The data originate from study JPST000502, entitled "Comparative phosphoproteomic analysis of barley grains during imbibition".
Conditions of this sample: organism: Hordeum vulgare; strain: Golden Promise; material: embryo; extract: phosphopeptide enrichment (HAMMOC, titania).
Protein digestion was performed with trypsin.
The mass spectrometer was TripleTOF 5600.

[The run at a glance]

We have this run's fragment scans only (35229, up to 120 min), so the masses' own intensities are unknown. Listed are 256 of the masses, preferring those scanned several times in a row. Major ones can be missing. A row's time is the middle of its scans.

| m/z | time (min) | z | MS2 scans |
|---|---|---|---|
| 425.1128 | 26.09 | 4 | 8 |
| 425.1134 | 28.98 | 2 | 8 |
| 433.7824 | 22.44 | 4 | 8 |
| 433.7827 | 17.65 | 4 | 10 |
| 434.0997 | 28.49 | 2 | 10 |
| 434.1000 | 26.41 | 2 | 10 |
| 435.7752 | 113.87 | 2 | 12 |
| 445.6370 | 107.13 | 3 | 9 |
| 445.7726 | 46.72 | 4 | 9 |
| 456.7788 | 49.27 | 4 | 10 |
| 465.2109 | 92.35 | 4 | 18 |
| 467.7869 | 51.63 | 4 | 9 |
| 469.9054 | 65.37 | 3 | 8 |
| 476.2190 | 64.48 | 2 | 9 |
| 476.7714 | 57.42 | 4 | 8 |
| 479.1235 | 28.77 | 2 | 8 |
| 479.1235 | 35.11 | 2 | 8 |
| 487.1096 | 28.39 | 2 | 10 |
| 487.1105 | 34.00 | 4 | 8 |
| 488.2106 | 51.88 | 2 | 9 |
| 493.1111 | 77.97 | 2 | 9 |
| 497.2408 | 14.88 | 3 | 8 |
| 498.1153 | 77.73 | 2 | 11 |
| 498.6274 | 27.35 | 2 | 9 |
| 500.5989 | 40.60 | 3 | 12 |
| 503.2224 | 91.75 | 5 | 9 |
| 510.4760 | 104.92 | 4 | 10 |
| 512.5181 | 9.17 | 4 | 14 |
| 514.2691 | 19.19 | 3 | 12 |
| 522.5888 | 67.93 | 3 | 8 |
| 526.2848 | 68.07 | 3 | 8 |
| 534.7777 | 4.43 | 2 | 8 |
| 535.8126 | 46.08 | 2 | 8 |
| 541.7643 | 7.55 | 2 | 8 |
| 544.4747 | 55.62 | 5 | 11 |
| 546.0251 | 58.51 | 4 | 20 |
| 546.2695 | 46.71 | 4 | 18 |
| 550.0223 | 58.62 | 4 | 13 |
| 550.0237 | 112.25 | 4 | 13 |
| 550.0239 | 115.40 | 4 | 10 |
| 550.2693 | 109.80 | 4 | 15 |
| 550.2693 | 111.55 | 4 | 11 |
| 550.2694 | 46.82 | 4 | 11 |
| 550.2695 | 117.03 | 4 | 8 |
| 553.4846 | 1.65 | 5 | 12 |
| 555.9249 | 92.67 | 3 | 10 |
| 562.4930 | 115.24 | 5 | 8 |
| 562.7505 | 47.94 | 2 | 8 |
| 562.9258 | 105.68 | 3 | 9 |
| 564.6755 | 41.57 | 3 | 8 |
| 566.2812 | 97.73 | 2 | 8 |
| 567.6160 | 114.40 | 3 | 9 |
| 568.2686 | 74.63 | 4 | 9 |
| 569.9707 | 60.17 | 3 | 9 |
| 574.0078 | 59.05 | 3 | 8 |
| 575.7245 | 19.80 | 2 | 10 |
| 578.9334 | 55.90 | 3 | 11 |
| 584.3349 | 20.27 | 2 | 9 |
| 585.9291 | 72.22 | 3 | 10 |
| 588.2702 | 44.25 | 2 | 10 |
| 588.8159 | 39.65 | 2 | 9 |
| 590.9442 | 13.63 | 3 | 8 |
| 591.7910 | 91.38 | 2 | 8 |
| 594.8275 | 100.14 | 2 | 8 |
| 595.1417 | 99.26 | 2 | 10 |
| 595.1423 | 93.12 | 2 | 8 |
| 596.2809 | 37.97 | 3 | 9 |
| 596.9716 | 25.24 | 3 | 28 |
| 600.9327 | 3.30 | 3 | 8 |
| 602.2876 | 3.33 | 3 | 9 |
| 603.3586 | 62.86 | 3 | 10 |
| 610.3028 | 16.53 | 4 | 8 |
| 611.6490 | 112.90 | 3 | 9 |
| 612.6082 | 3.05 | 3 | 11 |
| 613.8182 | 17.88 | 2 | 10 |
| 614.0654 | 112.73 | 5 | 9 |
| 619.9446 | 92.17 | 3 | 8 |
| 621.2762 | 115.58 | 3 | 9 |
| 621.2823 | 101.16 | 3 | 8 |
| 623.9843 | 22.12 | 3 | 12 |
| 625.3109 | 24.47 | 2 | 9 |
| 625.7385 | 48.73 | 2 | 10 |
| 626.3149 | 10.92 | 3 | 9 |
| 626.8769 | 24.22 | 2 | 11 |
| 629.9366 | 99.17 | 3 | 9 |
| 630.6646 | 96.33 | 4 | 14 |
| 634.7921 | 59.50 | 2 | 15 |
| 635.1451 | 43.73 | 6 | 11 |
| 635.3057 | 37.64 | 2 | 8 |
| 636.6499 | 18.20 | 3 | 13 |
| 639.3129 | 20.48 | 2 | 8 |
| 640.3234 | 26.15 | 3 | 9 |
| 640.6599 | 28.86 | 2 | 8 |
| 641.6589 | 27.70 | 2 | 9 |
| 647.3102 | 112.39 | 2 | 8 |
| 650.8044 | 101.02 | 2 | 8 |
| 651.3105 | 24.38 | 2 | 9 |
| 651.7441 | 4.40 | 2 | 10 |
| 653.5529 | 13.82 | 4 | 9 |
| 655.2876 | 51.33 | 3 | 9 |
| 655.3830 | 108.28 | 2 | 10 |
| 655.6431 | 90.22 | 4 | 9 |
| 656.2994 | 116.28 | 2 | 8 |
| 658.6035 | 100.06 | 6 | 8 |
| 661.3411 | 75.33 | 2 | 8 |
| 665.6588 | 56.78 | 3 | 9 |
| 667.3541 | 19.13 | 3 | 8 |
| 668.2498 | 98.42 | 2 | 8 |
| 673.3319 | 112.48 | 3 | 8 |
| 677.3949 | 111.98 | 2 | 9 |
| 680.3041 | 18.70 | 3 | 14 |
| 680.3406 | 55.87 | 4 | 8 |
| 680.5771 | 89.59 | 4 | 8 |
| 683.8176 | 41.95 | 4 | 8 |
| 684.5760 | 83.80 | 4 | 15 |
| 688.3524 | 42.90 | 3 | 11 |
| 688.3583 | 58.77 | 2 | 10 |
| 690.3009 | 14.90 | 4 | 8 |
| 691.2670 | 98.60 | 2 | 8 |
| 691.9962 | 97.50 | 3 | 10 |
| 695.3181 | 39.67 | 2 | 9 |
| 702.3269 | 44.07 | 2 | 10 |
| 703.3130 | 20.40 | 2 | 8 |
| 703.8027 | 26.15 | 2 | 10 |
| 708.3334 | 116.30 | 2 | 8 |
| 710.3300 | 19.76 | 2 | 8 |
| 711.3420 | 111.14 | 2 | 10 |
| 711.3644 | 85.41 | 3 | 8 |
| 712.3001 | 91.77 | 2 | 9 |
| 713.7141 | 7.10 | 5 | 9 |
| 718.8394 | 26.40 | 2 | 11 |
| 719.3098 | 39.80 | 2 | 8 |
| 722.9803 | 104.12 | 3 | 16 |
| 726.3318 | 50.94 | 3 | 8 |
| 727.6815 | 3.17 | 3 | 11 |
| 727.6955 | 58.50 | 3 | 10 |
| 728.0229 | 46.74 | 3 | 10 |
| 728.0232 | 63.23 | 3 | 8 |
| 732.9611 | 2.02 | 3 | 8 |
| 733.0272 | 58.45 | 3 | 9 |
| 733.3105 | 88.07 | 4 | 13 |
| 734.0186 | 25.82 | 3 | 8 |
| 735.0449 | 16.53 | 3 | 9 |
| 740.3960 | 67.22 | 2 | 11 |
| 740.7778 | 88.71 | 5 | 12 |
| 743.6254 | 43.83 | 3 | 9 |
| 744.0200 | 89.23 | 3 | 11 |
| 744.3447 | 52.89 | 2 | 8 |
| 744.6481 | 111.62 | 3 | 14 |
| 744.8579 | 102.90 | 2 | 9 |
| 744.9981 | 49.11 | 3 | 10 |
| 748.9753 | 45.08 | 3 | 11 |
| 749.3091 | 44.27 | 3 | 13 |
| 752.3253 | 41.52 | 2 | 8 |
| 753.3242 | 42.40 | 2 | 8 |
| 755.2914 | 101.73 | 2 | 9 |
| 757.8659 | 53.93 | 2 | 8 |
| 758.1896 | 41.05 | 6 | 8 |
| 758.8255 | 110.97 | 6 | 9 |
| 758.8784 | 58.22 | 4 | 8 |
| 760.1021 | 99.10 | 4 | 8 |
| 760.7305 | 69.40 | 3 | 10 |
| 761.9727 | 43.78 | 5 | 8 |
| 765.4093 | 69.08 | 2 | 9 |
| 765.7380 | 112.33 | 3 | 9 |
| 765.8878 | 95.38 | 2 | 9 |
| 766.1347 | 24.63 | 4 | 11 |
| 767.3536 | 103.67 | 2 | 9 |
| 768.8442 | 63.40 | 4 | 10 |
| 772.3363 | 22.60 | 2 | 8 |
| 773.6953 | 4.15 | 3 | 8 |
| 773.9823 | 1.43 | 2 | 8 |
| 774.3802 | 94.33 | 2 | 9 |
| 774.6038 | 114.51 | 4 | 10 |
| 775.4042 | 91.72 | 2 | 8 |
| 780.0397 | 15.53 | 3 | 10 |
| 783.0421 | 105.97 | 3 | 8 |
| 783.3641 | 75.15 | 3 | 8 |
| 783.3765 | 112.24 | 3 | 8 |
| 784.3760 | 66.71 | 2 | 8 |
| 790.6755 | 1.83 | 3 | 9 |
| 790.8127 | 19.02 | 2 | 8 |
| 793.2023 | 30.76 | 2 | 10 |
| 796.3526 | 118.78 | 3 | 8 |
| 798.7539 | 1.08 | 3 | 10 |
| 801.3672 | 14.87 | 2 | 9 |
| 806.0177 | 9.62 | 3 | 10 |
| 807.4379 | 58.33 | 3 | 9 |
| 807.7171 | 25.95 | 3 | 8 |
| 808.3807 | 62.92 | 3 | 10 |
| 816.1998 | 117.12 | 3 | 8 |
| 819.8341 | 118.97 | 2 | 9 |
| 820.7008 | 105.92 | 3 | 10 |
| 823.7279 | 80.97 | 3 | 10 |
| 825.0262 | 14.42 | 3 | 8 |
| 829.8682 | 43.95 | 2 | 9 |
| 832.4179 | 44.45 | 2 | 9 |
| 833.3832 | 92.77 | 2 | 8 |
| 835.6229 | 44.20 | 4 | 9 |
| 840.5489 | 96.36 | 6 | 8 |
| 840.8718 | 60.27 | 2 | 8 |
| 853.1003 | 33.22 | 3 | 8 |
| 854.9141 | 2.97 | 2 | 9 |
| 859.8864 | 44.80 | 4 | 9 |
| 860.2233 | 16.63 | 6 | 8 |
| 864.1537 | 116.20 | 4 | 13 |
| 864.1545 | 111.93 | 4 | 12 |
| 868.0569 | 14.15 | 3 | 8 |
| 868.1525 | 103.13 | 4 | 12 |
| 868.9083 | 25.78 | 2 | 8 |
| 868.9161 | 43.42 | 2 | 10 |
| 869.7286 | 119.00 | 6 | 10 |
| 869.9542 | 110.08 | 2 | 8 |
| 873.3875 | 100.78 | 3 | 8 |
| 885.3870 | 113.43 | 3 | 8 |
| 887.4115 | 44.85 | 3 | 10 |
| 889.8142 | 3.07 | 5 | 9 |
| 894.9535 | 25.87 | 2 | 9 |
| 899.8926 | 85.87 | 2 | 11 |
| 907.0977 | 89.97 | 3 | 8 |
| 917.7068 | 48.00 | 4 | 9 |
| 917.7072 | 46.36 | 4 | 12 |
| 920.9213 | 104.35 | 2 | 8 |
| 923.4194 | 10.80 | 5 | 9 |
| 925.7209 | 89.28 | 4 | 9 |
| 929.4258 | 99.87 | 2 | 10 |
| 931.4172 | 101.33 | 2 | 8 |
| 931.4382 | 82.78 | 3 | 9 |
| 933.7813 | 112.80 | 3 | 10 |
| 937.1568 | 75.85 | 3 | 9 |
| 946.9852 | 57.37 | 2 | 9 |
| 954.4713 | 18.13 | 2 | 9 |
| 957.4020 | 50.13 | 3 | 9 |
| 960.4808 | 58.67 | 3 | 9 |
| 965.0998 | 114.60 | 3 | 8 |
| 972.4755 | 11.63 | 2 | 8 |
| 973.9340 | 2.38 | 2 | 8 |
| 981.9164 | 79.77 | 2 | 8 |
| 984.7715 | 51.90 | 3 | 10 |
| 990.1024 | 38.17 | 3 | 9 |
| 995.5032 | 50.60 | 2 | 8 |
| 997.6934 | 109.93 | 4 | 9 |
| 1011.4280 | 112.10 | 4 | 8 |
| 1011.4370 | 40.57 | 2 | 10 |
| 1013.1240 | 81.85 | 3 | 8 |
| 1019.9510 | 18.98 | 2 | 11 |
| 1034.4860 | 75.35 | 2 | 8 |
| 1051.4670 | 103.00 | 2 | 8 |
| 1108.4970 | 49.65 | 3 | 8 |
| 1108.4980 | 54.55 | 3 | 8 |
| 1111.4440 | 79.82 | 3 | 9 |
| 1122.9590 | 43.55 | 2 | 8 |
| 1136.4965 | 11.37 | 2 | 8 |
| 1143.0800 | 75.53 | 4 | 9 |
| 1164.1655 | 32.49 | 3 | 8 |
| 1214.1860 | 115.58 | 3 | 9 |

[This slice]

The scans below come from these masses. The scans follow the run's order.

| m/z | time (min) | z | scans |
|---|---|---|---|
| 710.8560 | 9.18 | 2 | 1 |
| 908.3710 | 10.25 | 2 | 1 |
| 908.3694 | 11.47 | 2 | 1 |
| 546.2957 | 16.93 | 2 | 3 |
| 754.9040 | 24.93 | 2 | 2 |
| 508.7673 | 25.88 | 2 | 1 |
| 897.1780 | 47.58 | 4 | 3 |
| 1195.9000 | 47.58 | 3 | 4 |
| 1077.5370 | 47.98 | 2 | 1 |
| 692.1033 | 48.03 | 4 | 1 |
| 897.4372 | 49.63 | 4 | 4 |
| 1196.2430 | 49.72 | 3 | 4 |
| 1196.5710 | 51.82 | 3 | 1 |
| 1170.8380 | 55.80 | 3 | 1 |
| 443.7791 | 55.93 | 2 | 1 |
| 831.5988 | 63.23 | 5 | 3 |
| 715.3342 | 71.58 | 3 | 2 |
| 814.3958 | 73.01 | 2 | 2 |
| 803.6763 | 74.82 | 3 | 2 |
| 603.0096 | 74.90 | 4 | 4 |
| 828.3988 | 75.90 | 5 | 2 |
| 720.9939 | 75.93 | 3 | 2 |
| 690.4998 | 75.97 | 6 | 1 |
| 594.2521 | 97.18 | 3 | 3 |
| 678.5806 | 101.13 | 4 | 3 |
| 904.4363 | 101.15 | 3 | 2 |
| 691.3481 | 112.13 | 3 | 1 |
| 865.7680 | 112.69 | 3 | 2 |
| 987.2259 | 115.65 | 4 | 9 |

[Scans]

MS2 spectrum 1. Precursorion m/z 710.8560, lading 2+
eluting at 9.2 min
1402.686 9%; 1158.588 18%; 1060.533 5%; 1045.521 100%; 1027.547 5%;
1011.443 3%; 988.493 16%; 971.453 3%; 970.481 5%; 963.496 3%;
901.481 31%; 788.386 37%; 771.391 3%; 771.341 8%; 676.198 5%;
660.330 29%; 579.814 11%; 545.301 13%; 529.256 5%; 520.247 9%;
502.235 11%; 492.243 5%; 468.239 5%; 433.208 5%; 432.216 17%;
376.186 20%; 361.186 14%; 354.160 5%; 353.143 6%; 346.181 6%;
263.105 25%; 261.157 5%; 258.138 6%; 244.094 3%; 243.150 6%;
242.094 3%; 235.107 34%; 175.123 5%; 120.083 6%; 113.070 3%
Ion assignments: y3 +ADR (361.186), y4 +A (432.216), y5 +L (545.301), y6 +D (660.330), y7 +Q (788.386), y8 +L (901.481), y9 +S (988.493), y10 +G (1045.521), y11²⁺ +L (579.814), b2 +DF (263.105), b3 +L (376.186), b4 +G (433.208), b5 +S (520.247), b10 (1060.533), y9-H2O (970.481), b5-H2O (502.235), a2 (235.107), a5 (492.243), int QD (244.094), int FL (261.157), immonium F (120.083)
Likeliest peptide: DFLGSLQDLAADR [confident]

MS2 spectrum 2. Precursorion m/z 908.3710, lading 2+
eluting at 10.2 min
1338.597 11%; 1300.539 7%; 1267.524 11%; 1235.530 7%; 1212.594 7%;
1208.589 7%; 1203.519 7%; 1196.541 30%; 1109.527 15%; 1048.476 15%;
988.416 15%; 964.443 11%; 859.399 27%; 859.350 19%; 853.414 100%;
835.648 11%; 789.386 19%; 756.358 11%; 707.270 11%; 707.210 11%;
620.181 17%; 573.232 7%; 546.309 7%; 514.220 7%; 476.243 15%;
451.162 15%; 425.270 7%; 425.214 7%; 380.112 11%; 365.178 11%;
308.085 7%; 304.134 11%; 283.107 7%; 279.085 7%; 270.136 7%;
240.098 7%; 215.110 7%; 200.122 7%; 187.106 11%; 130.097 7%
Ion assignments: y6 (756.358), y7 +P (853.414), y9 +QQ (1109.527), b5 (620.181), b6 +S (707.210), y8-NH3 (964.443), b4-H3PO4 (451.162), a2 (283.107)
Likeliest peptide: M(+15.99)YS(+79.97)AASQQPM(+15.99)DYALK [likely] / M(+15.99)Y(+79.97)SAASQQPM(+15.99)DYALK [unlikely]
Localization is not certain.

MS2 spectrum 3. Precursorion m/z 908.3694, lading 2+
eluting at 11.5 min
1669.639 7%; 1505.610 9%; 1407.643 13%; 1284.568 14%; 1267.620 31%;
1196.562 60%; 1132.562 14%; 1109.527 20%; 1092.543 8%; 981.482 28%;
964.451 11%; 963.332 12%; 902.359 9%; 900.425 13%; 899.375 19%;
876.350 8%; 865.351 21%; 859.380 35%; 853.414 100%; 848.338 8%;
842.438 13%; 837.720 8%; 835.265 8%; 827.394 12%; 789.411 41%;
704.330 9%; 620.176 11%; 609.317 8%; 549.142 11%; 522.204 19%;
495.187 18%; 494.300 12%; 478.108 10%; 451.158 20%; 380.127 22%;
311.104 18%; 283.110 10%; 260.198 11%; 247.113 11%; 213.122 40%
Ion assignments: y2 +LK (260.198), y4 +YA (494.300), y5 +D (609.317), y7 +PM(+15.99) (853.414), y8 +Q (981.482), y9 +Q (1109.527), y10 +S (1196.562), y11 +A (1267.620), y13 +S(+79.97)A (1505.610), b2 +M(+15.99)Y (311.104), b3 +S(+79.97) (478.108), b4 +A (549.142), b5 +A (620.176), b7 +SQ (835.265), b8 +Q (963.332), b14 (1669.639), y7-CH4SO (789.411), y8-NH3 (964.451), y10-CH4SO (1132.562), y13-H3PO4 (1407.643), y13-H3PO4²⁺ (704.330), b3-H3PO4 (380.127), b4-H3PO4 (451.158), b5-H3PO4 (522.204), b8-H3PO4 (865.351), a2 (283.110), precursor-H3PO4²⁺ (859.380), precursor-H2O²⁺ (899.375)
Likeliest peptide: M(+15.99)YS(+79.97)AASQQPM(+15.99)DYALK [confident]

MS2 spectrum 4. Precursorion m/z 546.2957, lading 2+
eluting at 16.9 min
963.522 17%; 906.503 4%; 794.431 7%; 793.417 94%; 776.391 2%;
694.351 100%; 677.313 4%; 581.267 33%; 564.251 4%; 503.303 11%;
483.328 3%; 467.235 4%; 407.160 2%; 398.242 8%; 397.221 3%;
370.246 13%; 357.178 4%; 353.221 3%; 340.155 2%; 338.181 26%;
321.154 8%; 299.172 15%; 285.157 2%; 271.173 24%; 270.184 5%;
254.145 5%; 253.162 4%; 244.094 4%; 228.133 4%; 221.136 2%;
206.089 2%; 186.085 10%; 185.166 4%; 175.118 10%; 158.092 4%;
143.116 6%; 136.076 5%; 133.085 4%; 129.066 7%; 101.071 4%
Ion assignments: y1 +R (175.118), y2 +Y (338.181), y4 +NE (581.267), y5 +L (694.351), y6 +V (793.417), y7 +L (906.503), y8 +G (963.522), b2 +GA (129.066), b3 +G (186.085), b4 +L (299.172), b5 +V (398.242), y2-NH3 (321.154), y6-NH3 (776.391), a2 (101.071), a3 (158.092), a4 (271.173), a5 (370.246), int LN (228.133), int NE (244.094), int LNE (357.178), immonium Y (136.076)
Likeliest peptide: GAGLVLNEYR [confident]

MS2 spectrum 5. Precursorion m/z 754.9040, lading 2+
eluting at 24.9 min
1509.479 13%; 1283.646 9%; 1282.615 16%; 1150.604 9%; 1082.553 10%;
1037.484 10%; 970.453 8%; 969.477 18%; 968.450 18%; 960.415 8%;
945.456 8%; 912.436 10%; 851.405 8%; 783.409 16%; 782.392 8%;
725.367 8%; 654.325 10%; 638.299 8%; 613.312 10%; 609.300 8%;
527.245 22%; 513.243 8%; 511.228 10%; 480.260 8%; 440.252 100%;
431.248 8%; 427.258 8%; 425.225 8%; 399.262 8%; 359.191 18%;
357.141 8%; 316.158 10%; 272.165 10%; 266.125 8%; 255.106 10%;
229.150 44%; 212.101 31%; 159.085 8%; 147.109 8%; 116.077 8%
Ion assignments: y1 +K (147.109), y3 +PD (359.191), y7 (725.367), y8 +G (782.392), y10 +GE (968.450), b4 (427.258), b8 (783.409)
Likeliest peptide: LLAELGEGPTPAPDK as its M+1 isotope [likely]

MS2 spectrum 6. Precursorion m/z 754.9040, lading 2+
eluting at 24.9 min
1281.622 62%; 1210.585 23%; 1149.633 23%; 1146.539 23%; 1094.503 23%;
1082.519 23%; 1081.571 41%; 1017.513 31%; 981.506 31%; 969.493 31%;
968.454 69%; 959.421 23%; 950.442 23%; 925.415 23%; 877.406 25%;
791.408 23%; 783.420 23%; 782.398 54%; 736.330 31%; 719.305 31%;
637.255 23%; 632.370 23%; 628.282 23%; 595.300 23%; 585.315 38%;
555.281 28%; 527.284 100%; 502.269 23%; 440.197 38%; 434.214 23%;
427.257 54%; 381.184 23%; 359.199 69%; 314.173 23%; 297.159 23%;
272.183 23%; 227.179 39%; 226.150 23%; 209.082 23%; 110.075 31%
Ion assignments: y3 +PDK (359.199), y5 +PA (527.284), y8 +GPT (782.398), y10 +GE (968.454), y11 +L (1081.571), y12 +E (1210.585), y13 +A (1281.622), b2 +LL (227.179), b4 +AE (427.257), b8 (783.420), b10 +PT (981.506), b12 +PA (1149.633), y10-H2O (950.442), int LAE (314.173)
Likeliest peptide: LLAELGEGPTPAPDK as its M+1 isotope [confident]

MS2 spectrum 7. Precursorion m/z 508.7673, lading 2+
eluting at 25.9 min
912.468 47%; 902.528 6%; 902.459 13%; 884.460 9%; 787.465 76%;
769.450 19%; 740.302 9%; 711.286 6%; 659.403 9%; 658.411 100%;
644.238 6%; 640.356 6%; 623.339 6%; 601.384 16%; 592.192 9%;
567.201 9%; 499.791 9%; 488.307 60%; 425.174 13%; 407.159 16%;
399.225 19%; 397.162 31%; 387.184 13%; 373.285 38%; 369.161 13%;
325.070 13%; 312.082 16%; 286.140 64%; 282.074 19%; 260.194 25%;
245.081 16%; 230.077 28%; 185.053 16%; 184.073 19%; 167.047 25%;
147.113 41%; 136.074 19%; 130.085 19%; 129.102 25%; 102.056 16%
Ion assignments: y1 +K (147.113), y2 +L (260.194), y3 +L (373.285), y4 +D (488.307), y5 +I (601.384), y6 +G (658.411), y7 +E (787.465), b2 +ND (230.077), y1-H2O (129.102), y1-NH3 (130.085), y7-H2O (769.450), y8-H2O (884.460), b7-NH3 (740.302), int GID (286.140), int GIDL (399.225), immonium E (102.056)
Likeliest peptide: NDEGIDLLK [confident]

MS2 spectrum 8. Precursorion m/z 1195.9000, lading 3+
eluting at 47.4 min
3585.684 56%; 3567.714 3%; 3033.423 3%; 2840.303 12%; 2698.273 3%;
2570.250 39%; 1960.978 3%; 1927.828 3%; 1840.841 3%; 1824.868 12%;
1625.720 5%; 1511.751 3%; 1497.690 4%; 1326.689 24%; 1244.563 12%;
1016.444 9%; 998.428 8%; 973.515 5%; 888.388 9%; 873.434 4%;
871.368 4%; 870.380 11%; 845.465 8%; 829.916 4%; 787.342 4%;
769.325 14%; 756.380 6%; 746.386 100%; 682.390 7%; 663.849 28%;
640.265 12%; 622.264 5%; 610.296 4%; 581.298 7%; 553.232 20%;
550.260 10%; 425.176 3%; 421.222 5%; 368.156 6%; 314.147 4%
Ion assignments: y3 +VM(+15.99)R (421.222), y4 +E (550.260), y6 +PV (746.386), y7 +V (845.465), y8 +Q (973.515), y11 +PQQ (1326.689), y11²⁺ (663.849), y13 +GQ (1511.751), y13²⁺ (756.380), y14²⁺ +F (829.916), y15²⁺ +S (873.434), y17 +SQ (1960.978), y22 (2570.250), y23 +Q (2698.273), y26 +SFT (3033.423), b3 +(-17.03)-QQQ (368.156), b4 +G (425.176), b5 +Q (553.232), b6 +S (640.265), b7 +F (787.342), b8 +T (888.388), b9 +Q (1016.444), b13 (1497.690), b14 +Q (1625.720), b16 +SQ (1840.841), b17 +S (1927.828), b25 (2840.303), y6-CH4SO (682.390), b6-H2O (622.264), b7-H2O (769.325), b8-H2O (870.380), b8-NH3 (871.368), b9-H2O (998.428), precursor (3585.684), int QQG (314.147), int PQQQQ (610.296)
Likeliest peptide: (-17.03)-QQQGQSFTQPQQQQSQSFGQPQQQVPVEVM(+15.99)R [confident]

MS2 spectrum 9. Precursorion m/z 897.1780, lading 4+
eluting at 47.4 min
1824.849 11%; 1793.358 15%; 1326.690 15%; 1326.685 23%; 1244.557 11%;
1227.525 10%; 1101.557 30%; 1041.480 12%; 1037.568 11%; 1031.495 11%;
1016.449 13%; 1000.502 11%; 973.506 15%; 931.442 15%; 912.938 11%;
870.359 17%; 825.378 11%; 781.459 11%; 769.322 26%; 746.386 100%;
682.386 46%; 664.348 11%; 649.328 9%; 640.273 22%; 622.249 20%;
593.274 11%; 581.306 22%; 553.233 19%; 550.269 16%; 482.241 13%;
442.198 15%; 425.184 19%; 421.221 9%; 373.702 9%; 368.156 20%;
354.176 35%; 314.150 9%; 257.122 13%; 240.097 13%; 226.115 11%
Same neutral mass as scan 8, at another charge and at about the same time. Shared peaks include scan 8's b5, b6, b9, y3, y4, y6, y8 and y11.
Ion assignments: y3 +VM(+15.99)R (421.221), y4 +E (550.269), y5 +V (649.328), y6 +P (746.386), y6²⁺ (373.702), y8 +QV (973.506), y9 +Q (1101.557), y11 +PQ (1326.685), b2 +(-17.03)-QQ (240.097), b3 +Q (368.156), b4 +G (425.184), b5 +Q (553.233), b6 +S (640.273), b9 +FTQ (1016.449), y6-CH4SO (682.386), y7-CH4SO (781.459), y9-CH4SO (1037.568), b6-H2O (622.249), b7-H2O (769.322), b8-H2O (870.359), int QQ (257.122), int QPQ (354.176), int PQQQV (581.306)
Likeliest peptide: (-17.03)-QQQGQSFTQPQQQQSQSFGQPQQQVPVEVM(+15.99)R [probable]

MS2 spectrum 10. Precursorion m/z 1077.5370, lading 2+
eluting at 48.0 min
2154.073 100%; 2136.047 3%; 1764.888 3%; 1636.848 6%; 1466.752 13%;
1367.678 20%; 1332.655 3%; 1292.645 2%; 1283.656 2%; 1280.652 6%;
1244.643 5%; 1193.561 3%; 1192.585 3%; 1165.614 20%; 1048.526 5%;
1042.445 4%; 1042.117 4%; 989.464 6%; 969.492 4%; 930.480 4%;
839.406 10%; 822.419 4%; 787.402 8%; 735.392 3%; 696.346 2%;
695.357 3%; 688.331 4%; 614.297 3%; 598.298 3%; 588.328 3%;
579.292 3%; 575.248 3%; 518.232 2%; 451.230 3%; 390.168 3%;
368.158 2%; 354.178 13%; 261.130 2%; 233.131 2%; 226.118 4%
Ion assignments: y4 (588.328), y5 +F (735.392), y6 +S (822.419), y7 +F (969.492), y9 +PV (1165.614), y10 +D (1280.652), y11 +S (1367.678), y12 +V (1466.752), y14 +GL (1636.848), y15 +Q (1764.888), b2 +M(+15.99)I (261.130), b3 +E (390.168), b4 +Q (518.232), b5 +G (575.248), b6 +L (688.331), b7 +V (787.402), b9 +SD (989.464), b12 +PVF (1332.655), a2 (233.131), precursor (2154.073)
Likeliest peptide: M(+15.99)IEQGLVSDPVFSFWLNR [confident]

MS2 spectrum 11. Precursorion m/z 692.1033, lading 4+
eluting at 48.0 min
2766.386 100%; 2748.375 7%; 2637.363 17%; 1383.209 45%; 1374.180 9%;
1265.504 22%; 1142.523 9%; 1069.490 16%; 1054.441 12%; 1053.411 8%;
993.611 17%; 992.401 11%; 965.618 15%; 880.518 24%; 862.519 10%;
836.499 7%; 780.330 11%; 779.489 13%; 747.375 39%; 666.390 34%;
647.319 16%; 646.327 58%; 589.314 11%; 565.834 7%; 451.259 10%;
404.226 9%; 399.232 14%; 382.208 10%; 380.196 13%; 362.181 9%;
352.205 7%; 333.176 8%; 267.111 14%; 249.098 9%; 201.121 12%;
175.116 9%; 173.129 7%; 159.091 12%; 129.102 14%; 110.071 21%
Ion assignments: y1 +R (175.116), y3 +LY (451.259), y6 +GHC(+305.07) (1053.411), y8 +PD (1265.504), b3 +RLE (399.232), b6 +PLG (666.390), b7 +L (779.489), b8 +T (880.518), b9 +I (993.611), b10²⁺ +H (565.834), b3-NH3 (382.208), b8-H2O (862.519), immonium H (110.071)
Likeliest peptide: RLEPLGLTIHEIKPDGHC(+305.07)LYR [probable]

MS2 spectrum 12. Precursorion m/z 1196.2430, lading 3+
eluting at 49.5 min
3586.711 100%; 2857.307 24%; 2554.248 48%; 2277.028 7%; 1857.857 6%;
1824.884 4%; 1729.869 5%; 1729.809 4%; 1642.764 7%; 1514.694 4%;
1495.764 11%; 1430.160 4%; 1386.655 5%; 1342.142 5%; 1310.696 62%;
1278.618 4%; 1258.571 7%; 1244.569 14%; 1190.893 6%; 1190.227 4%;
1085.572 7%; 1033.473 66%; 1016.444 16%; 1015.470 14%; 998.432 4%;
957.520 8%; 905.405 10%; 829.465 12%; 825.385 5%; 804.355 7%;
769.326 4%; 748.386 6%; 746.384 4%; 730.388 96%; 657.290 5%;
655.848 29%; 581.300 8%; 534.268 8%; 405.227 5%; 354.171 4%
Ion assignments: y3 +VMR (405.227), y4 +E (534.268), y6 +PV (730.388), y7 +V (829.465), y8 +Q (957.520), y9 +Q (1085.572), y11 +PQ (1310.696), y11²⁺ (655.848), y13 +GQ (1495.764), y13²⁺ (748.386), y15 +SF (1729.869), y22 (2554.248), b6 (657.290), b7 +F (804.355), b8 +T (905.405), b9 +Q (1033.473), b11 +PQ (1258.571), b12 +Q (1386.655), b13 +Q (1514.694), b14 +Q (1642.764), b15 +S (1729.809), b16 +Q (1857.857), b20 (2277.028), b25 (2857.307), b9-H2O (1015.470), b9-NH3 (1016.444), precursor-H2O³⁺ (1190.227), precursor (3586.711), int PQQQV (581.300)
Likeliest peptide: QQQGQSFTQPQQQQSQSFGQPQQQVPVEVMR [confident]

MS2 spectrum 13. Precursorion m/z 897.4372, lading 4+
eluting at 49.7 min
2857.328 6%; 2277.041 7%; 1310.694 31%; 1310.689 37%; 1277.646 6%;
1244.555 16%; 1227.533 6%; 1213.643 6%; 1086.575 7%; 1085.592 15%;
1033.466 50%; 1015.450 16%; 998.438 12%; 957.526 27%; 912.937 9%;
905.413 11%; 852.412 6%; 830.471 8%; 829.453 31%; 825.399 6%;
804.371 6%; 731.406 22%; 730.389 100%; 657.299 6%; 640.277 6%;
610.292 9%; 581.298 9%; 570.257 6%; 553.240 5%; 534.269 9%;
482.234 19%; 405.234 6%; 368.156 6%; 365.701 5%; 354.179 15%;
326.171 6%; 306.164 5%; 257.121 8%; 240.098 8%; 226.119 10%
The same neutral mass as scan 12, in a different charge state and at about the same time. Shared peaks include that scan's b25, y3, y4, y6, y7, y8, y9 and y11.
Ion assignments: y2 +MR (306.164), y3 +V (405.234), y4 +E (534.269), y6 +PV (730.389), y6²⁺ (365.701), y7 +V (829.453), y8 +Q (957.526), y9 +Q (1085.592), y10 +Q (1213.643), y11 +P (1310.689), y22²⁺ (1277.646), b2 +QQ (257.121), b5 +QGQ (570.257), b6 +S (657.299), b7 +F (804.371), b8 +T (905.413), b9 +Q (1033.466), b20 (2277.041), b25 (2857.328), b2-NH3 (240.098), b3-NH3 (368.156), b5-NH3 (553.240), b6-NH3 (640.277), b9-H2O (1015.450), int QP (226.119), int PVE (326.171), int QPQ (354.179), int QPQQ (482.234), int PQQQQ (610.292)
Likeliest peptide: QQQGQSFTQPQQQQSQSFGQPQQQVPVEVMR [confident]

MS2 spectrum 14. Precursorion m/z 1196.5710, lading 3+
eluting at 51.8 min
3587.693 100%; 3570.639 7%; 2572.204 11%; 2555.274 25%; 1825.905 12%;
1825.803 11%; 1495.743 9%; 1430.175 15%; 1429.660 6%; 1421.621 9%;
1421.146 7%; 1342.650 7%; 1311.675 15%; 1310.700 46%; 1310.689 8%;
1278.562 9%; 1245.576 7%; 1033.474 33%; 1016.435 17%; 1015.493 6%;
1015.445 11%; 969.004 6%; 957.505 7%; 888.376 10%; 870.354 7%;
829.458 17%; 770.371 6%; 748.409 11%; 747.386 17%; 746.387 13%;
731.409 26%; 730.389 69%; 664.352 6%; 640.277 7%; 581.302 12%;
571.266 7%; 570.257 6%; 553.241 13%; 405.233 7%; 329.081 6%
Ion assignments: y3 +VMR (405.233), y6 +PVE (730.389), y7 +V (829.458), y8 +Q (957.505), y11 +PQQ (1310.689), y13 +GQ (1495.743), y22 (2555.274), b5 (570.257), b9 (1033.474), b5-NH3 (553.241), b6-NH3 (640.277), b8-NH3 (888.376), b9-H2O (1015.445), b9-NH3 (1016.435), precursor (3587.693), int PQQQV (581.302)
Likeliest peptide: QQQGQSFTQPQQQQSQ(+0.98)SFGQPQQQVPVEVMR [unlikely] / QQQGQSFTQPQQQ(+0.98)QSQSFGQPQQQVPVEVMR [unlikely] / QQQGQSFTQPQQQQ(+0.98)SQSFGQPQQQVPVEVMR [unlikely] / QQQGQSFTQPQQ(+0.98)QQSQSFGQPQQQVPVEVMR [unlikely]
Localization is not certain.

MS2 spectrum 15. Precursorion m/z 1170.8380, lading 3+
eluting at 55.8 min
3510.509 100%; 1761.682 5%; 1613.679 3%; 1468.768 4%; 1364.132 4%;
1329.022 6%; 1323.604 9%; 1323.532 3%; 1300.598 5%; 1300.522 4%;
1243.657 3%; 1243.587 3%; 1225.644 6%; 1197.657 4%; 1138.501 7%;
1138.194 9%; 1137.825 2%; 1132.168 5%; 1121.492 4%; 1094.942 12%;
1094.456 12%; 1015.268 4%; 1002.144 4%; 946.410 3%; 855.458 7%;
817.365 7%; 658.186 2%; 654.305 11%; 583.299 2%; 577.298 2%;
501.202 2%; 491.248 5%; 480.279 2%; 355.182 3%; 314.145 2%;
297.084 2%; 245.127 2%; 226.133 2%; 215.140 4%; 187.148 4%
Ion assignments: y5 (491.248), y6 +Y (654.305), y7 +Y (817.365), y8 +E (946.410), y16 (1761.682), y22²⁺ (1094.456), b2 +TL (215.140), b8 (855.458), b12 (1323.604), b12-H3PO4 (1225.644), b24-H3PO4²⁺ (1121.492), precursor-H3PO4³⁺ (1138.194)
Likeliest peptide: TLADINRAPS(+79.97)GFPGAGGSGSDSDEPQEYYTGGEK [probable]

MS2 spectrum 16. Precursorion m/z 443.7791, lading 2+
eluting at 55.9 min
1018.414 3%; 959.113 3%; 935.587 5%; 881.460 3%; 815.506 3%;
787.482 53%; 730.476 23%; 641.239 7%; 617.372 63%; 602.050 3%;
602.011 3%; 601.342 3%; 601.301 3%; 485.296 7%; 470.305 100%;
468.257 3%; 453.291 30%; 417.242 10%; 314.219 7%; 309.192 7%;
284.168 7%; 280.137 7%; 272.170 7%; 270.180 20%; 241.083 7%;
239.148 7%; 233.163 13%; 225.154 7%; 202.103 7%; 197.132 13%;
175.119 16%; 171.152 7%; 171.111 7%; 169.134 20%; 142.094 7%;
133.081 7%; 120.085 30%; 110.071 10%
Ion assignments: y1 +R (175.119), y4 +PVV (470.305), y5 +F (617.372), y5²⁺ (309.192), y7 +GL (787.482), b3 +VGL (270.180), b4 +F (417.242), int GL (171.111)
Likeliest peptide: VGLFPVVR [possible]

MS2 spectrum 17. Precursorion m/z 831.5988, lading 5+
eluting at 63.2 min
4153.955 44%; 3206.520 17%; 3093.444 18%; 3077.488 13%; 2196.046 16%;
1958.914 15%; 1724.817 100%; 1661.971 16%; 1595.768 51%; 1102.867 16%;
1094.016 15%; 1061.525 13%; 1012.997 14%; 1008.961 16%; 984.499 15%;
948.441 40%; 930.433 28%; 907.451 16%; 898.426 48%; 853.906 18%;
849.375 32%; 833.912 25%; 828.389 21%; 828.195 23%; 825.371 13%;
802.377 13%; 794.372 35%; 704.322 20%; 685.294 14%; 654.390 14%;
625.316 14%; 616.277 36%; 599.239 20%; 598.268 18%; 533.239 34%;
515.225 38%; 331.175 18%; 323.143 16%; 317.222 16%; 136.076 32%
Ion assignments: y3 +AVK (317.222), y6 +SHI (654.390), y13 (1724.817), y14²⁺ +A (898.426), y15 +Y (1958.914), y18²⁺ +GNG (1094.016), y26 (3093.444), y27 +I (3206.520), b5 (533.239), b8 +TSQ (849.375), b9 +V (948.441), b10 +I (1061.525), b18²⁺ (984.499), b19²⁺ +G (1012.997), b21 +NG (2196.046), y13-H2O²⁺ (853.906), b5-H2O (515.225), b6-H2O (616.277), b9-H2O (930.433), precursor-NH3⁵⁺ (828.195), precursor (4153.955), immonium Y (136.076), precursor-NH3⁵⁺ M+1 (828.389)
Likeliest peptide: EAANFTSQVIIM(+15.99)NHPGQIGNGYAPVLDC(+305.07)HTSHIAVK [unlikely] / EAANFTSQVIIMNHP(+15.99)GQIGNGYAPVLDC(+305.07)HTSHIAVK [unlikely]
Localization is not certain.

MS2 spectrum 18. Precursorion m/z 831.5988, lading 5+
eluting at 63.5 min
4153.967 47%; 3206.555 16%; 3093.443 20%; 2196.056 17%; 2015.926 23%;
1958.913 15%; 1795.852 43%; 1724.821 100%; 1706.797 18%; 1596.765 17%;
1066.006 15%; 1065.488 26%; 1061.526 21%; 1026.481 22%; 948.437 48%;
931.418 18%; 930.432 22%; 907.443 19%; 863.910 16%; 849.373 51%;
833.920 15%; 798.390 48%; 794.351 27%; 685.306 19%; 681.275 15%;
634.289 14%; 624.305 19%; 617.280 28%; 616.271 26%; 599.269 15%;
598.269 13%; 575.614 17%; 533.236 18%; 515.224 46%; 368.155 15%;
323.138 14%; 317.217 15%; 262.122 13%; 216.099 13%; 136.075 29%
Ion assignments: y3 +AVK (317.217), y13 (1724.821), y13³⁺ (575.614), y14 +A (1795.852), y15 +Y (1958.913), y16 +G (2015.926), y17²⁺ +N (1065.488), y26 (3093.443), y27 +I (3206.555), b5 (533.236), b6 +T (634.289), b8 +SQ (849.373), b9 +V (948.437), b10 +I (1061.526), b16²⁺ (863.910), b21 (2196.056), y13-H2O (1706.797), b4-H2O (368.155), b5-H2O (515.224), b6-H2O (616.271), b9-H2O (930.432), b9-NH3 (931.418), precursor (4153.967), int SQ (216.099), immonium Y (136.075)
Likeliest peptide: EAANFTSQVIIM(+15.99)NHPGQIGNGYAPVLDC(+305.07)HTSHIAVK [unlikely] / EAANFTSQVIIMNHP(+15.99)GQIGNGYAPVLDC(+305.07)HTSHIAVK [unlikely]
Localization is not certain.

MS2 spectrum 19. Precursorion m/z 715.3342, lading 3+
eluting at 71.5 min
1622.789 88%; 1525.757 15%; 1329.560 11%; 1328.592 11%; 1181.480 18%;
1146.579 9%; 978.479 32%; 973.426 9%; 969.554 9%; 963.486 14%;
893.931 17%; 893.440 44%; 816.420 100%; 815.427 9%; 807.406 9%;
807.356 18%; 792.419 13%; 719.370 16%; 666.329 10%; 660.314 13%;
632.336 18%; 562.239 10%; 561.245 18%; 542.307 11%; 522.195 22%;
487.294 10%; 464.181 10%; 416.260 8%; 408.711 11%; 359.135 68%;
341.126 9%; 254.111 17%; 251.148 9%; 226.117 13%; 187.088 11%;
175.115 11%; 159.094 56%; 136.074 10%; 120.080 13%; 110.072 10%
Ion assignments: y6 (632.336), y7 +S (719.370), y8 +P (816.420), y8²⁺ (408.711), y9 +F (963.486), y15 (1525.757), y16 +P (1622.789), y17²⁺ +Y (893.440), b3 +DGW (359.135), b4 +Y (522.195), b11 (1181.480), b12 +F (1328.592), b3-H2O (341.126), int PPGHGD (561.245), immonium H (110.072), immonium F (120.080), immonium Y (136.074), immonium W (159.094)
Likeliest peptide: DGWYPPGHGDVFPSLNNSGK [probable]

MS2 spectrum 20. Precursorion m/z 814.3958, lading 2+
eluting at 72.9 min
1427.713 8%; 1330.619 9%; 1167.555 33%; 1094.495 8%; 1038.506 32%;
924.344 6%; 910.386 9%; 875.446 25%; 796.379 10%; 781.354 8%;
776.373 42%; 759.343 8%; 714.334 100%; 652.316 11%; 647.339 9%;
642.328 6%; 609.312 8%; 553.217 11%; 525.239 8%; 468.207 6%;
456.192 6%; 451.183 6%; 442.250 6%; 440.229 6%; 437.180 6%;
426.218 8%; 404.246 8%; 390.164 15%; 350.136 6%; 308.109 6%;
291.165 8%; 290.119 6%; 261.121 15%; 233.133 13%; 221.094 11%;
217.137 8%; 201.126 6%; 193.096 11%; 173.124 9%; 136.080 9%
Ion assignments: y3 +GSK (291.165), y4 +L (404.246), y6 +EN (647.339), y7 +E (776.373), y8 +V (875.446), y9 +Y (1038.506), y10 +E (1167.555), y11 +Y (1330.619), y12²⁺ +P (714.334), b2 +SL (201.126), y7-NH3 (759.343), int PY (261.121), int PYE (390.164)
Likeliest peptide: SLPYEYVEENLGSK [confident]

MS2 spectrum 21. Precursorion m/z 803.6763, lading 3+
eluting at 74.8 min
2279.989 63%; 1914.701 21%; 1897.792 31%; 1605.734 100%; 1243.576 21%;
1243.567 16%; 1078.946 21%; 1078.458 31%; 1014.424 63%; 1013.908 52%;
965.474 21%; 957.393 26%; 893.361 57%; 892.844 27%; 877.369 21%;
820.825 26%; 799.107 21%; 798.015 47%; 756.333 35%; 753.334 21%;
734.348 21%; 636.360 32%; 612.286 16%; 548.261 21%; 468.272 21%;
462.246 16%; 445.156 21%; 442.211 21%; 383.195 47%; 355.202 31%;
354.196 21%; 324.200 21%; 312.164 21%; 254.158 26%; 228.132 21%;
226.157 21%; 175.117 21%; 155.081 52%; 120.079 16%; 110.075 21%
Ion assignments: y1 +R (175.117), y5 (636.360), y8 +DVD (965.474), y10 +YD (1243.567), y12²⁺ +FD (753.334), y13²⁺ +C(+305.07) (957.393), y14²⁺ +I (1013.908), y15²⁺ +E (1078.458), b2 +GP (155.081), b4 +VE (383.195), y6-NH3 (734.348), a3 (226.157), precursor-NH3³⁺ (798.015), int DDVD (445.156), int AAYR (462.246), immonium F (120.079)
Likeliest peptide: GPVEIC(+305.07)FDYDDVDAAYRR [probable]

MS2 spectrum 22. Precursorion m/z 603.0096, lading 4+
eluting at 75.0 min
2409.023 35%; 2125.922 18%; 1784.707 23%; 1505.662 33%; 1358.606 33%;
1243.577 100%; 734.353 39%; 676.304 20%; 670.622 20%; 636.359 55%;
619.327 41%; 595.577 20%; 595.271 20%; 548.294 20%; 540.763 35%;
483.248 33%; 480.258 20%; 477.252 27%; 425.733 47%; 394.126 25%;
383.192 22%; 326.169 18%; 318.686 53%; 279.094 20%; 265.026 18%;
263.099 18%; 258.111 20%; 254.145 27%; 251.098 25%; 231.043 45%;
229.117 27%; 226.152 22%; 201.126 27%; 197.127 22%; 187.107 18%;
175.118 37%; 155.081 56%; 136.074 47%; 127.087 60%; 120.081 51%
Same neutral mass as scan 21, in a different charge state and at about the same time. Shared peaks include that scan's b2, b4, y1, y5 and y10.
Ion assignments: y1 +R (175.118), y5 (636.359), y5²⁺ (318.686), y7²⁺ +VD (425.733), y8²⁺ +D (483.248), y9²⁺ +D (540.763), y10 +Y (1243.577), y11 +D (1358.606), y12 +F (1505.662), b2 +GP (155.081), b3 +V (254.145), b4 +E (383.192), y3-NH3 (477.252), y4-NH3 (548.294), y5-NH3 (619.327), y6-NH3 (734.353), a2 (127.087), a3 (226.152), precursor (2409.023), int VE-CO (201.126), int VE (229.117), int DAA (258.111), int DYD (394.126), immonium F (120.081), immonium Y (136.074)
Likeliest peptide: GPVEIC(+305.07)FDYDDVDAAYRR [probable]

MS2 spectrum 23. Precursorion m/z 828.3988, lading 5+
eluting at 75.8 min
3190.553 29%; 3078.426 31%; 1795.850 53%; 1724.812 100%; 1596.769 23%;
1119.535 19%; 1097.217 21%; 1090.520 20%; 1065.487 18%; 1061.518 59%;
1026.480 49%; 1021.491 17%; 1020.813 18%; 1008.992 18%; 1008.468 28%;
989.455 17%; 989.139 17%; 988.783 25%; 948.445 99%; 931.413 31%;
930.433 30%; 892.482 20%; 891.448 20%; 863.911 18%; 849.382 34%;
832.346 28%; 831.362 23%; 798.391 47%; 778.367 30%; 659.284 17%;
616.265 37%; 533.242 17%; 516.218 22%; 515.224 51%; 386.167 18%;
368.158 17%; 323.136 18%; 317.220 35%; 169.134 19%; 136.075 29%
Ion assignments: y3 +AVK (317.220), y8 (892.482), y13 (1724.812), y14 +A (1795.850), y16²⁺ +GY (1008.468), y17²⁺ +N (1065.487), y25³⁺ (988.783), y26³⁺ +I (1026.480), y27 +I (3190.553), y28³⁺ +V (1097.217), b4 (386.167), b5 +F (533.242), b8 +TSQ (849.382), b9 +V (948.445), b10 +I (1061.518), b21²⁺ (1090.520), b4-H2O (368.158), b5-H2O (515.224), b5-NH3 (516.218), b6-H2O (616.265), b8-H2O (831.362), b8-NH3 (832.346), b9-H2O (930.433), b9-NH3 (931.413), immonium Y (136.075)
Likeliest peptide: EAANFTSQVIIMNHPGQIGNGYAPVLDC(+305.07)HTSHIAVK [unlikely]

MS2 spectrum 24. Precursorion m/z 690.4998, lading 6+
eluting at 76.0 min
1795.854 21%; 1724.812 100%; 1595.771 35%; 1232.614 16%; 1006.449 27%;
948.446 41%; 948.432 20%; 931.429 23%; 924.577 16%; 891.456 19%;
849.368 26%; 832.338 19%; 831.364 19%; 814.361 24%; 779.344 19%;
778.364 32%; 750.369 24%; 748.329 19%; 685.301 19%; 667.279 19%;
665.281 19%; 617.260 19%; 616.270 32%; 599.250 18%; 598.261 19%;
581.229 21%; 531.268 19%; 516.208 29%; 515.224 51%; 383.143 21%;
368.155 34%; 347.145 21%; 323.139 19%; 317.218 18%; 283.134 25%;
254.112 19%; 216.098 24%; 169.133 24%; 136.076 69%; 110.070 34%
Ion assignments: y3 +AVK (317.218), y13 (1724.812), y14 +A (1795.854), y27²⁺ (1595.771), b8 (849.368), b9 +V (948.446), b3-H2O (254.112), b4-H2O (368.155), b5-H2O (515.224), b5-NH3 (516.208), b6-H2O (616.270), b6-NH3 (617.260), b8-H2O (831.364), b9-NH3 (931.429), int SQ (216.098), immonium H (110.070), immonium Y (136.076)
Likeliest peptide: EAANFTSQVIIMNHPGQIGNGYAPVLDC(+305.07)HTSHIAVK [unlikely]

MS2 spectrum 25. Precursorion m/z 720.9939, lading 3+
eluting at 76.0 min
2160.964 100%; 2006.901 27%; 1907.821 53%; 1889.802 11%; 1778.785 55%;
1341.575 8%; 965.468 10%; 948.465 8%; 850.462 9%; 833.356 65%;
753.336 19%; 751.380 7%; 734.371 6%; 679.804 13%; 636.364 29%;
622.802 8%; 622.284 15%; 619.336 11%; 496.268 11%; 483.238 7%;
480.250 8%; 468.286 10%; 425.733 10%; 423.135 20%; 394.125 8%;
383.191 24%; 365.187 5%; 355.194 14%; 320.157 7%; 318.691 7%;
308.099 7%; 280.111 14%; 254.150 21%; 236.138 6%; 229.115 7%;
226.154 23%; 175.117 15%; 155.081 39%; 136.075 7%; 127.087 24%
Compared with scan 21, the neutral mass is about 248.05 Da lighter. The peaks in common include that scan's b2, b4, y1, y5, y8 and y12²⁺. Moved by the same mass, divided by the ion's charge: scan 21's y13²⁺ to 833.356.
Ion assignments: y1 +R (175.117), y5 (636.364), y6 +D (751.380), y7 +V (850.462), y7²⁺ (425.733), y8 +D (965.468), y8²⁺ (483.238), y10²⁺ +YD (622.284), y11²⁺ +D (679.804), y12²⁺ +F (753.336), y13²⁺ +C(+57.02) (833.356), y14 +I (1778.785), y15 +E (1907.821), y16 +V (2006.901), b2 +GP (155.081), b3 +V (254.150), b4 +E (383.191), b5 +I (496.268), y5-NH3 (619.336), y6-NH3 (734.371), y8-NH3 (948.465), y11-NH3 (1341.575), y15-H2O (1889.802), b3-H2O (236.138), b4-H2O (365.187), a2 (127.087), a3 (226.154), precursor (2160.964), int DYD (394.125), int C(+57.02)FD (423.135), immonium Y (136.075)
Likeliest peptide: GPVEIC(+57.02)FDYDDVDAAYRR [confident]

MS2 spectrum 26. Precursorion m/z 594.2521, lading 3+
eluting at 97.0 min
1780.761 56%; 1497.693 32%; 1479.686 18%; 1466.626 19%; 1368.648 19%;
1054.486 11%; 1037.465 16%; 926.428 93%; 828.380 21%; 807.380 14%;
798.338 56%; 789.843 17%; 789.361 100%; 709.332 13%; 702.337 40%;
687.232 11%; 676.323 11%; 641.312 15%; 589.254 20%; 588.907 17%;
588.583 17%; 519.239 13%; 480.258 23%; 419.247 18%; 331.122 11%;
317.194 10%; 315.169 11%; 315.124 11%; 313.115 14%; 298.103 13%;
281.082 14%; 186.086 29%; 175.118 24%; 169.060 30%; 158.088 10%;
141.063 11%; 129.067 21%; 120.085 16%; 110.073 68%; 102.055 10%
Ion assignments: y1 +R (175.118), y5 (687.232), y12 (1466.626), y13²⁺ +E (798.338), b2 +GQ (186.086), b3 +E (315.124), y5-H3PO4 (589.254), y6-H3PO4 (702.337), y7-H3PO4 (789.361), y8-H3PO4 (926.428), y9-H3PO4 (1054.486), y11-H3PO4²⁺ (641.312), y12-H3PO4 (1368.648), y13-H3PO4 (1497.693), b2-NH3 (169.060), b3-NH3 (298.103), precursor-NH3³⁺ (588.583), int SNL (315.169), immonium E (102.055), immonium H (110.073)
Likeliest peptide: GQESNLQHSLS(+79.97)C(+57.02)NAR [confident]

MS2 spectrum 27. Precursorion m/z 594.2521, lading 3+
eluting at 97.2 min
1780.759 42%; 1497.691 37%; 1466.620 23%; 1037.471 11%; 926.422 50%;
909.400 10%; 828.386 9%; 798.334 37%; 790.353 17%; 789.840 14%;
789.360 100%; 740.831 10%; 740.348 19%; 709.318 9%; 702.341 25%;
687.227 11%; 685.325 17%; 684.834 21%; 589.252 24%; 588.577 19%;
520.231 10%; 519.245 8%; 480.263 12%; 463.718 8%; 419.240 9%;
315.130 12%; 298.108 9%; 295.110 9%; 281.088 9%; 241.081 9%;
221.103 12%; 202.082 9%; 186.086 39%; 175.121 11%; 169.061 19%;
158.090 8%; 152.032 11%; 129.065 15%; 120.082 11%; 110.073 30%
Ion assignments: y1 +R (175.121), y4 +C(+57.02)NA (520.231), y5 +S(+79.97) (687.227), y12 (1466.620), y13²⁺ +E (798.334), b2 +GQ (186.086), b3 +E (315.130), y5-H3PO4 (589.252), y6-H3PO4 (702.341), y7-H3PO4 (789.360), y8-H3PO4 (926.422), y8-H3PO4²⁺ (463.718), y12-H3PO4²⁺ (684.834), y13-H3PO4 (1497.691), b2-NH3 (169.061), a2 (158.090), precursor-NH3³⁺ (588.577), int SN (202.082), int LS(+79.97) (281.088), immonium H (110.073)
Likeliest peptide: GQESNLQHSLS(+79.97)C(+57.02)NAR [possible] / GQESNIQHSLS(+79.97)C(+57.02)NAR [possible]
The I/L forms fit the peaks equally well.

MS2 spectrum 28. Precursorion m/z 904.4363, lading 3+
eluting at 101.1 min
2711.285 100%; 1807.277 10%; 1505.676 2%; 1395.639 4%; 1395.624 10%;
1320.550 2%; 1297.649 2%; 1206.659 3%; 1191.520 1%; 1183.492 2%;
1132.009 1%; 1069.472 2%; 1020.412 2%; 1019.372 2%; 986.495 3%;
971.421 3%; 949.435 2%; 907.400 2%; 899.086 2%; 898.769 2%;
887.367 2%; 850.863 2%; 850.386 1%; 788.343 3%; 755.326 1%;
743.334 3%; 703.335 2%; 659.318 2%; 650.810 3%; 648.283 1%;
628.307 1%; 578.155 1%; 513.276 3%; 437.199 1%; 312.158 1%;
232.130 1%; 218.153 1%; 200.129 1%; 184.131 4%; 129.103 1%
Ion assignments: y2 +AK (218.153), y12 (1206.659), b5 (513.276), b6 +D (628.307), b7 +D (743.334), b9 +YY (1069.472), b11 +GG (1183.492), b12 +H (1320.550), b17²⁺ (907.400), b18²⁺ +Q (971.421), y1-H2O (129.103), b22-NH3²⁺ (1132.009), precursor-NH3³⁺ (898.769), precursor (2711.285)
Likeliest peptide: AIRGDDDYYGGHGQGHNQPAAVTLAK [probable]

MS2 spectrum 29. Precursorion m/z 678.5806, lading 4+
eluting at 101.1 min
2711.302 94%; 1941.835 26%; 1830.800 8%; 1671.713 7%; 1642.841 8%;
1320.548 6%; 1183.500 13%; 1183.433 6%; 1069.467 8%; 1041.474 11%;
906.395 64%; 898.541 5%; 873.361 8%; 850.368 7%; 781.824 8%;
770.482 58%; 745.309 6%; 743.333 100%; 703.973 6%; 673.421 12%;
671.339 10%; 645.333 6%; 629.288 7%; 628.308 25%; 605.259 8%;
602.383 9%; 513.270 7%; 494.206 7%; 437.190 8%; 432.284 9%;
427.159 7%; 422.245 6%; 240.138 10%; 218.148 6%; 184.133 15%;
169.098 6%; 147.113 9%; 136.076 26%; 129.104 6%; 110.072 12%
Same neutral mass as scan 28, at another charge and at about the same time. Recurring here: scan 28's b5, b6, b7, b9, b11, b12 and y2.
Ion assignments: y1 +K (147.113), y2 +A (218.148), y4 +TL (432.284), y6 +AV (602.383), y7 +A (673.421), y8 +P (770.482), y9 +Q (898.541), y17 (1642.841), b5 (513.270), b6 +D (628.308), b7 +D (743.333), b8 +Y (906.395), b9 +Y (1069.467), b11 +GG (1183.500), b12 +H (1320.548), b15²⁺ +GQG (781.824), b16²⁺ +H (850.368), b17³⁺ +N (605.259), b18 +Q (1941.835), b20³⁺ +PA (703.973), y1-H2O (129.104), precursor (2711.302), int PA (169.098), int QGHN (437.190), immonium H (110.072), immonium Y (136.076)
Likeliest peptide: AIRGDDDYYGGHGQGHNQPAAVTLAK [confident]

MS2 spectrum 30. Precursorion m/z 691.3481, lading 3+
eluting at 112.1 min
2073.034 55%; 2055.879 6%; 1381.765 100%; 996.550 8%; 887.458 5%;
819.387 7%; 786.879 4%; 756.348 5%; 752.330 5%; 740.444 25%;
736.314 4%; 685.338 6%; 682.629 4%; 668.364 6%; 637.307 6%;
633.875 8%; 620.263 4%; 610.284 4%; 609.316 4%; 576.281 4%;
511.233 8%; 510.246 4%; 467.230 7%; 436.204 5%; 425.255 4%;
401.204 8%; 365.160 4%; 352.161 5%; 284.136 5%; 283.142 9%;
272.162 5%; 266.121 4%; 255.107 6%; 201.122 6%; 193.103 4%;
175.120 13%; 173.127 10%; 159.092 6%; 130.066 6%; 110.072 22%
Ion assignments: y1 +R (175.120), y7 (740.444), y14²⁺ (786.879), b2 +SL (201.122), b3 +A (272.162), b4 +E (401.204), a2 (173.127), precursor-H2O³⁺ (685.338), int PGQ (283.142), immonium H (110.072)
Likeliest peptide: SLAEVHSTSPRS(+79.97)PGQLAVR [possible] / SLAEVHSTS(+79.97)PRSPGQLAVR [unlikely] / SLAEVHS(+79.97)TSPRSPGQLAVR [unlikely]
Localization is not certain.

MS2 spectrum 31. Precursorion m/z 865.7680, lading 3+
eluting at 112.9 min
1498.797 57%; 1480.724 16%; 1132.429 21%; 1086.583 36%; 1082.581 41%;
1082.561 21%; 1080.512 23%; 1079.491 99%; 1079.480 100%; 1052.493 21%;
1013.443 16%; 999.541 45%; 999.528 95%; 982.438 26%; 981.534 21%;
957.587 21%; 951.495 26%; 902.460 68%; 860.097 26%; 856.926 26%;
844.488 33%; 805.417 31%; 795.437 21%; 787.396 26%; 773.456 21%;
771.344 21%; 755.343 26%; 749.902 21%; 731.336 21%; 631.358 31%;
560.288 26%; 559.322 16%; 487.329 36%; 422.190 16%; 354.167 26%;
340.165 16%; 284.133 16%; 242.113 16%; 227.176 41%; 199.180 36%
Ion assignments: y7 (631.358), y9 +SS (805.417), y10 +P (902.460), y11 +P (999.528), y16²⁺ (755.343), b2 +LI (227.176), b4 +LF (487.329), b8 (773.456), b9 +A (844.488), b10 +L (957.587), y9-H2O (787.396), y12-H3PO4 (1082.561), b16-H3PO4 (1498.797), a2 (199.180), precursor-NH3³⁺ (860.097)
Likeliest peptide: LILFGGATALEGNSAT(+79.97)PPSSAGSAGIR [likely] / LILFGGATALEGNS(+79.97)ATPPSSAGSAGIR [unlikely]
Localization is not certain.

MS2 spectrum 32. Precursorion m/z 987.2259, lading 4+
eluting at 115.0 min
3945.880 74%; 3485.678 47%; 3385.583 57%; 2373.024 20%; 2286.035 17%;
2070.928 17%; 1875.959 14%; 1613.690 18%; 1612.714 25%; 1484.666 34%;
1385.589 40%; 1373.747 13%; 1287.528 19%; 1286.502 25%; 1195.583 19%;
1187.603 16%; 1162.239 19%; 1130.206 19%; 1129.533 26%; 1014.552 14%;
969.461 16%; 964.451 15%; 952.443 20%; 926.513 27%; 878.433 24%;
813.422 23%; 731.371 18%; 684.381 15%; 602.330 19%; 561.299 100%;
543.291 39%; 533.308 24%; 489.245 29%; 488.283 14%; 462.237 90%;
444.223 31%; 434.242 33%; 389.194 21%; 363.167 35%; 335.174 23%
Ion assignments: -
Likeliest peptide: no confident match

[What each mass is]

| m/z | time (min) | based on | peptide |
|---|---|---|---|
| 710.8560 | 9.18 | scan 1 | DFLGSLQDLAADR |
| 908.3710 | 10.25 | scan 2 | M(+15.99)YS(+79.97)AASQQPM(+15.99)DYALK (site uncertain) |
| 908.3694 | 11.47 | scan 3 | M(+15.99)YS(+79.97)AASQQPM(+15.99)DYALK |
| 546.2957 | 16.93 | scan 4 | GAGLVLNEYR |
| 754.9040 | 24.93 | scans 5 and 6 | LLAELGEGPTPAPDK as its M+1 isotope |
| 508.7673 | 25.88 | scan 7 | NDEGIDLLK |
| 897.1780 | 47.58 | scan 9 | (-17.03)-QQQGQSFTQPQQQQSQSFGQPQQQVPVEVM(+15.99)R |
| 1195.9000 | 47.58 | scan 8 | (-17.03)-QQQGQSFTQPQQQQSQSFGQPQQQVPVEVM(+15.99)R |
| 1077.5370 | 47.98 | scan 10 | M(+15.99)IEQGLVSDPVFSFWLNR |
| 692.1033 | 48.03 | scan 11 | RLEPLGLTIHEIKPDGHC(+305.07)LYR |
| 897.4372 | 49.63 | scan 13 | QQQGQSFTQPQQQQSQSFGQPQQQVPVEVMR |
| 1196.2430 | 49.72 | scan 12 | QQQGQSFTQPQQQQSQSFGQPQQQVPVEVMR |
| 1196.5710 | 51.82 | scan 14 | QQQGQSFTQPQQQQSQ(+0.98)SFGQPQQQVPVEVMR (only a guess) |
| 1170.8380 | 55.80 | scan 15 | TLADINRAPS(+79.97)GFPGAGGSGSDSDEPQEYYTGGEK |
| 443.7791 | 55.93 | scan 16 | VGLFPVVR (uncertain) |
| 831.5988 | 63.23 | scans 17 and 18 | EAANFTSQVIIM(+15.99)NHPGQIGNGYAPVLDC(+305.07)HTSHIAVK (only a guess) |
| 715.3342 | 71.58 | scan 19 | DGWYPPGHGDVFPSLNNSGK |
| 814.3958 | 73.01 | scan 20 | SLPYEYVEENLGSK |
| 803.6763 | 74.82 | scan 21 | GPVEIC(+305.07)FDYDDVDAAYRR |
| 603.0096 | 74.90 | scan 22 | GPVEIC(+305.07)FDYDDVDAAYRR |
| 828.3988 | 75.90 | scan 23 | EAANFTSQVIIMNHPGQIGNGYAPVLDC(+305.07)HTSHIAVK (only a guess) |
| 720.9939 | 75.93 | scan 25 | GPVEIC(+57.02)FDYDDVDAAYRR |
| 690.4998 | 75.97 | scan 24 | EAANFTSQVIIMNHPGQIGNGYAPVLDC(+305.07)HTSHIAVK (only a guess) |
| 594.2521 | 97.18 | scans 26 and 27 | GQESNLQHSLS(+79.97)C(+57.02)NAR |
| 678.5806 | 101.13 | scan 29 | AIRGDDDYYGGHGQGHNQPAAVTLAK |
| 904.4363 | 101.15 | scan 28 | AIRGDDDYYGGHGQGHNQPAAVTLAK |
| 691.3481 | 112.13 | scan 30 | SLAEVHSTSPRS(+79.97)PGQLAVR (site uncertain) |
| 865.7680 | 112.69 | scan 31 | LILFGGATALEGNSAT(+79.97)PPSSAGSAGIR (site uncertain) |
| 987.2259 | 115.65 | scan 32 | no label |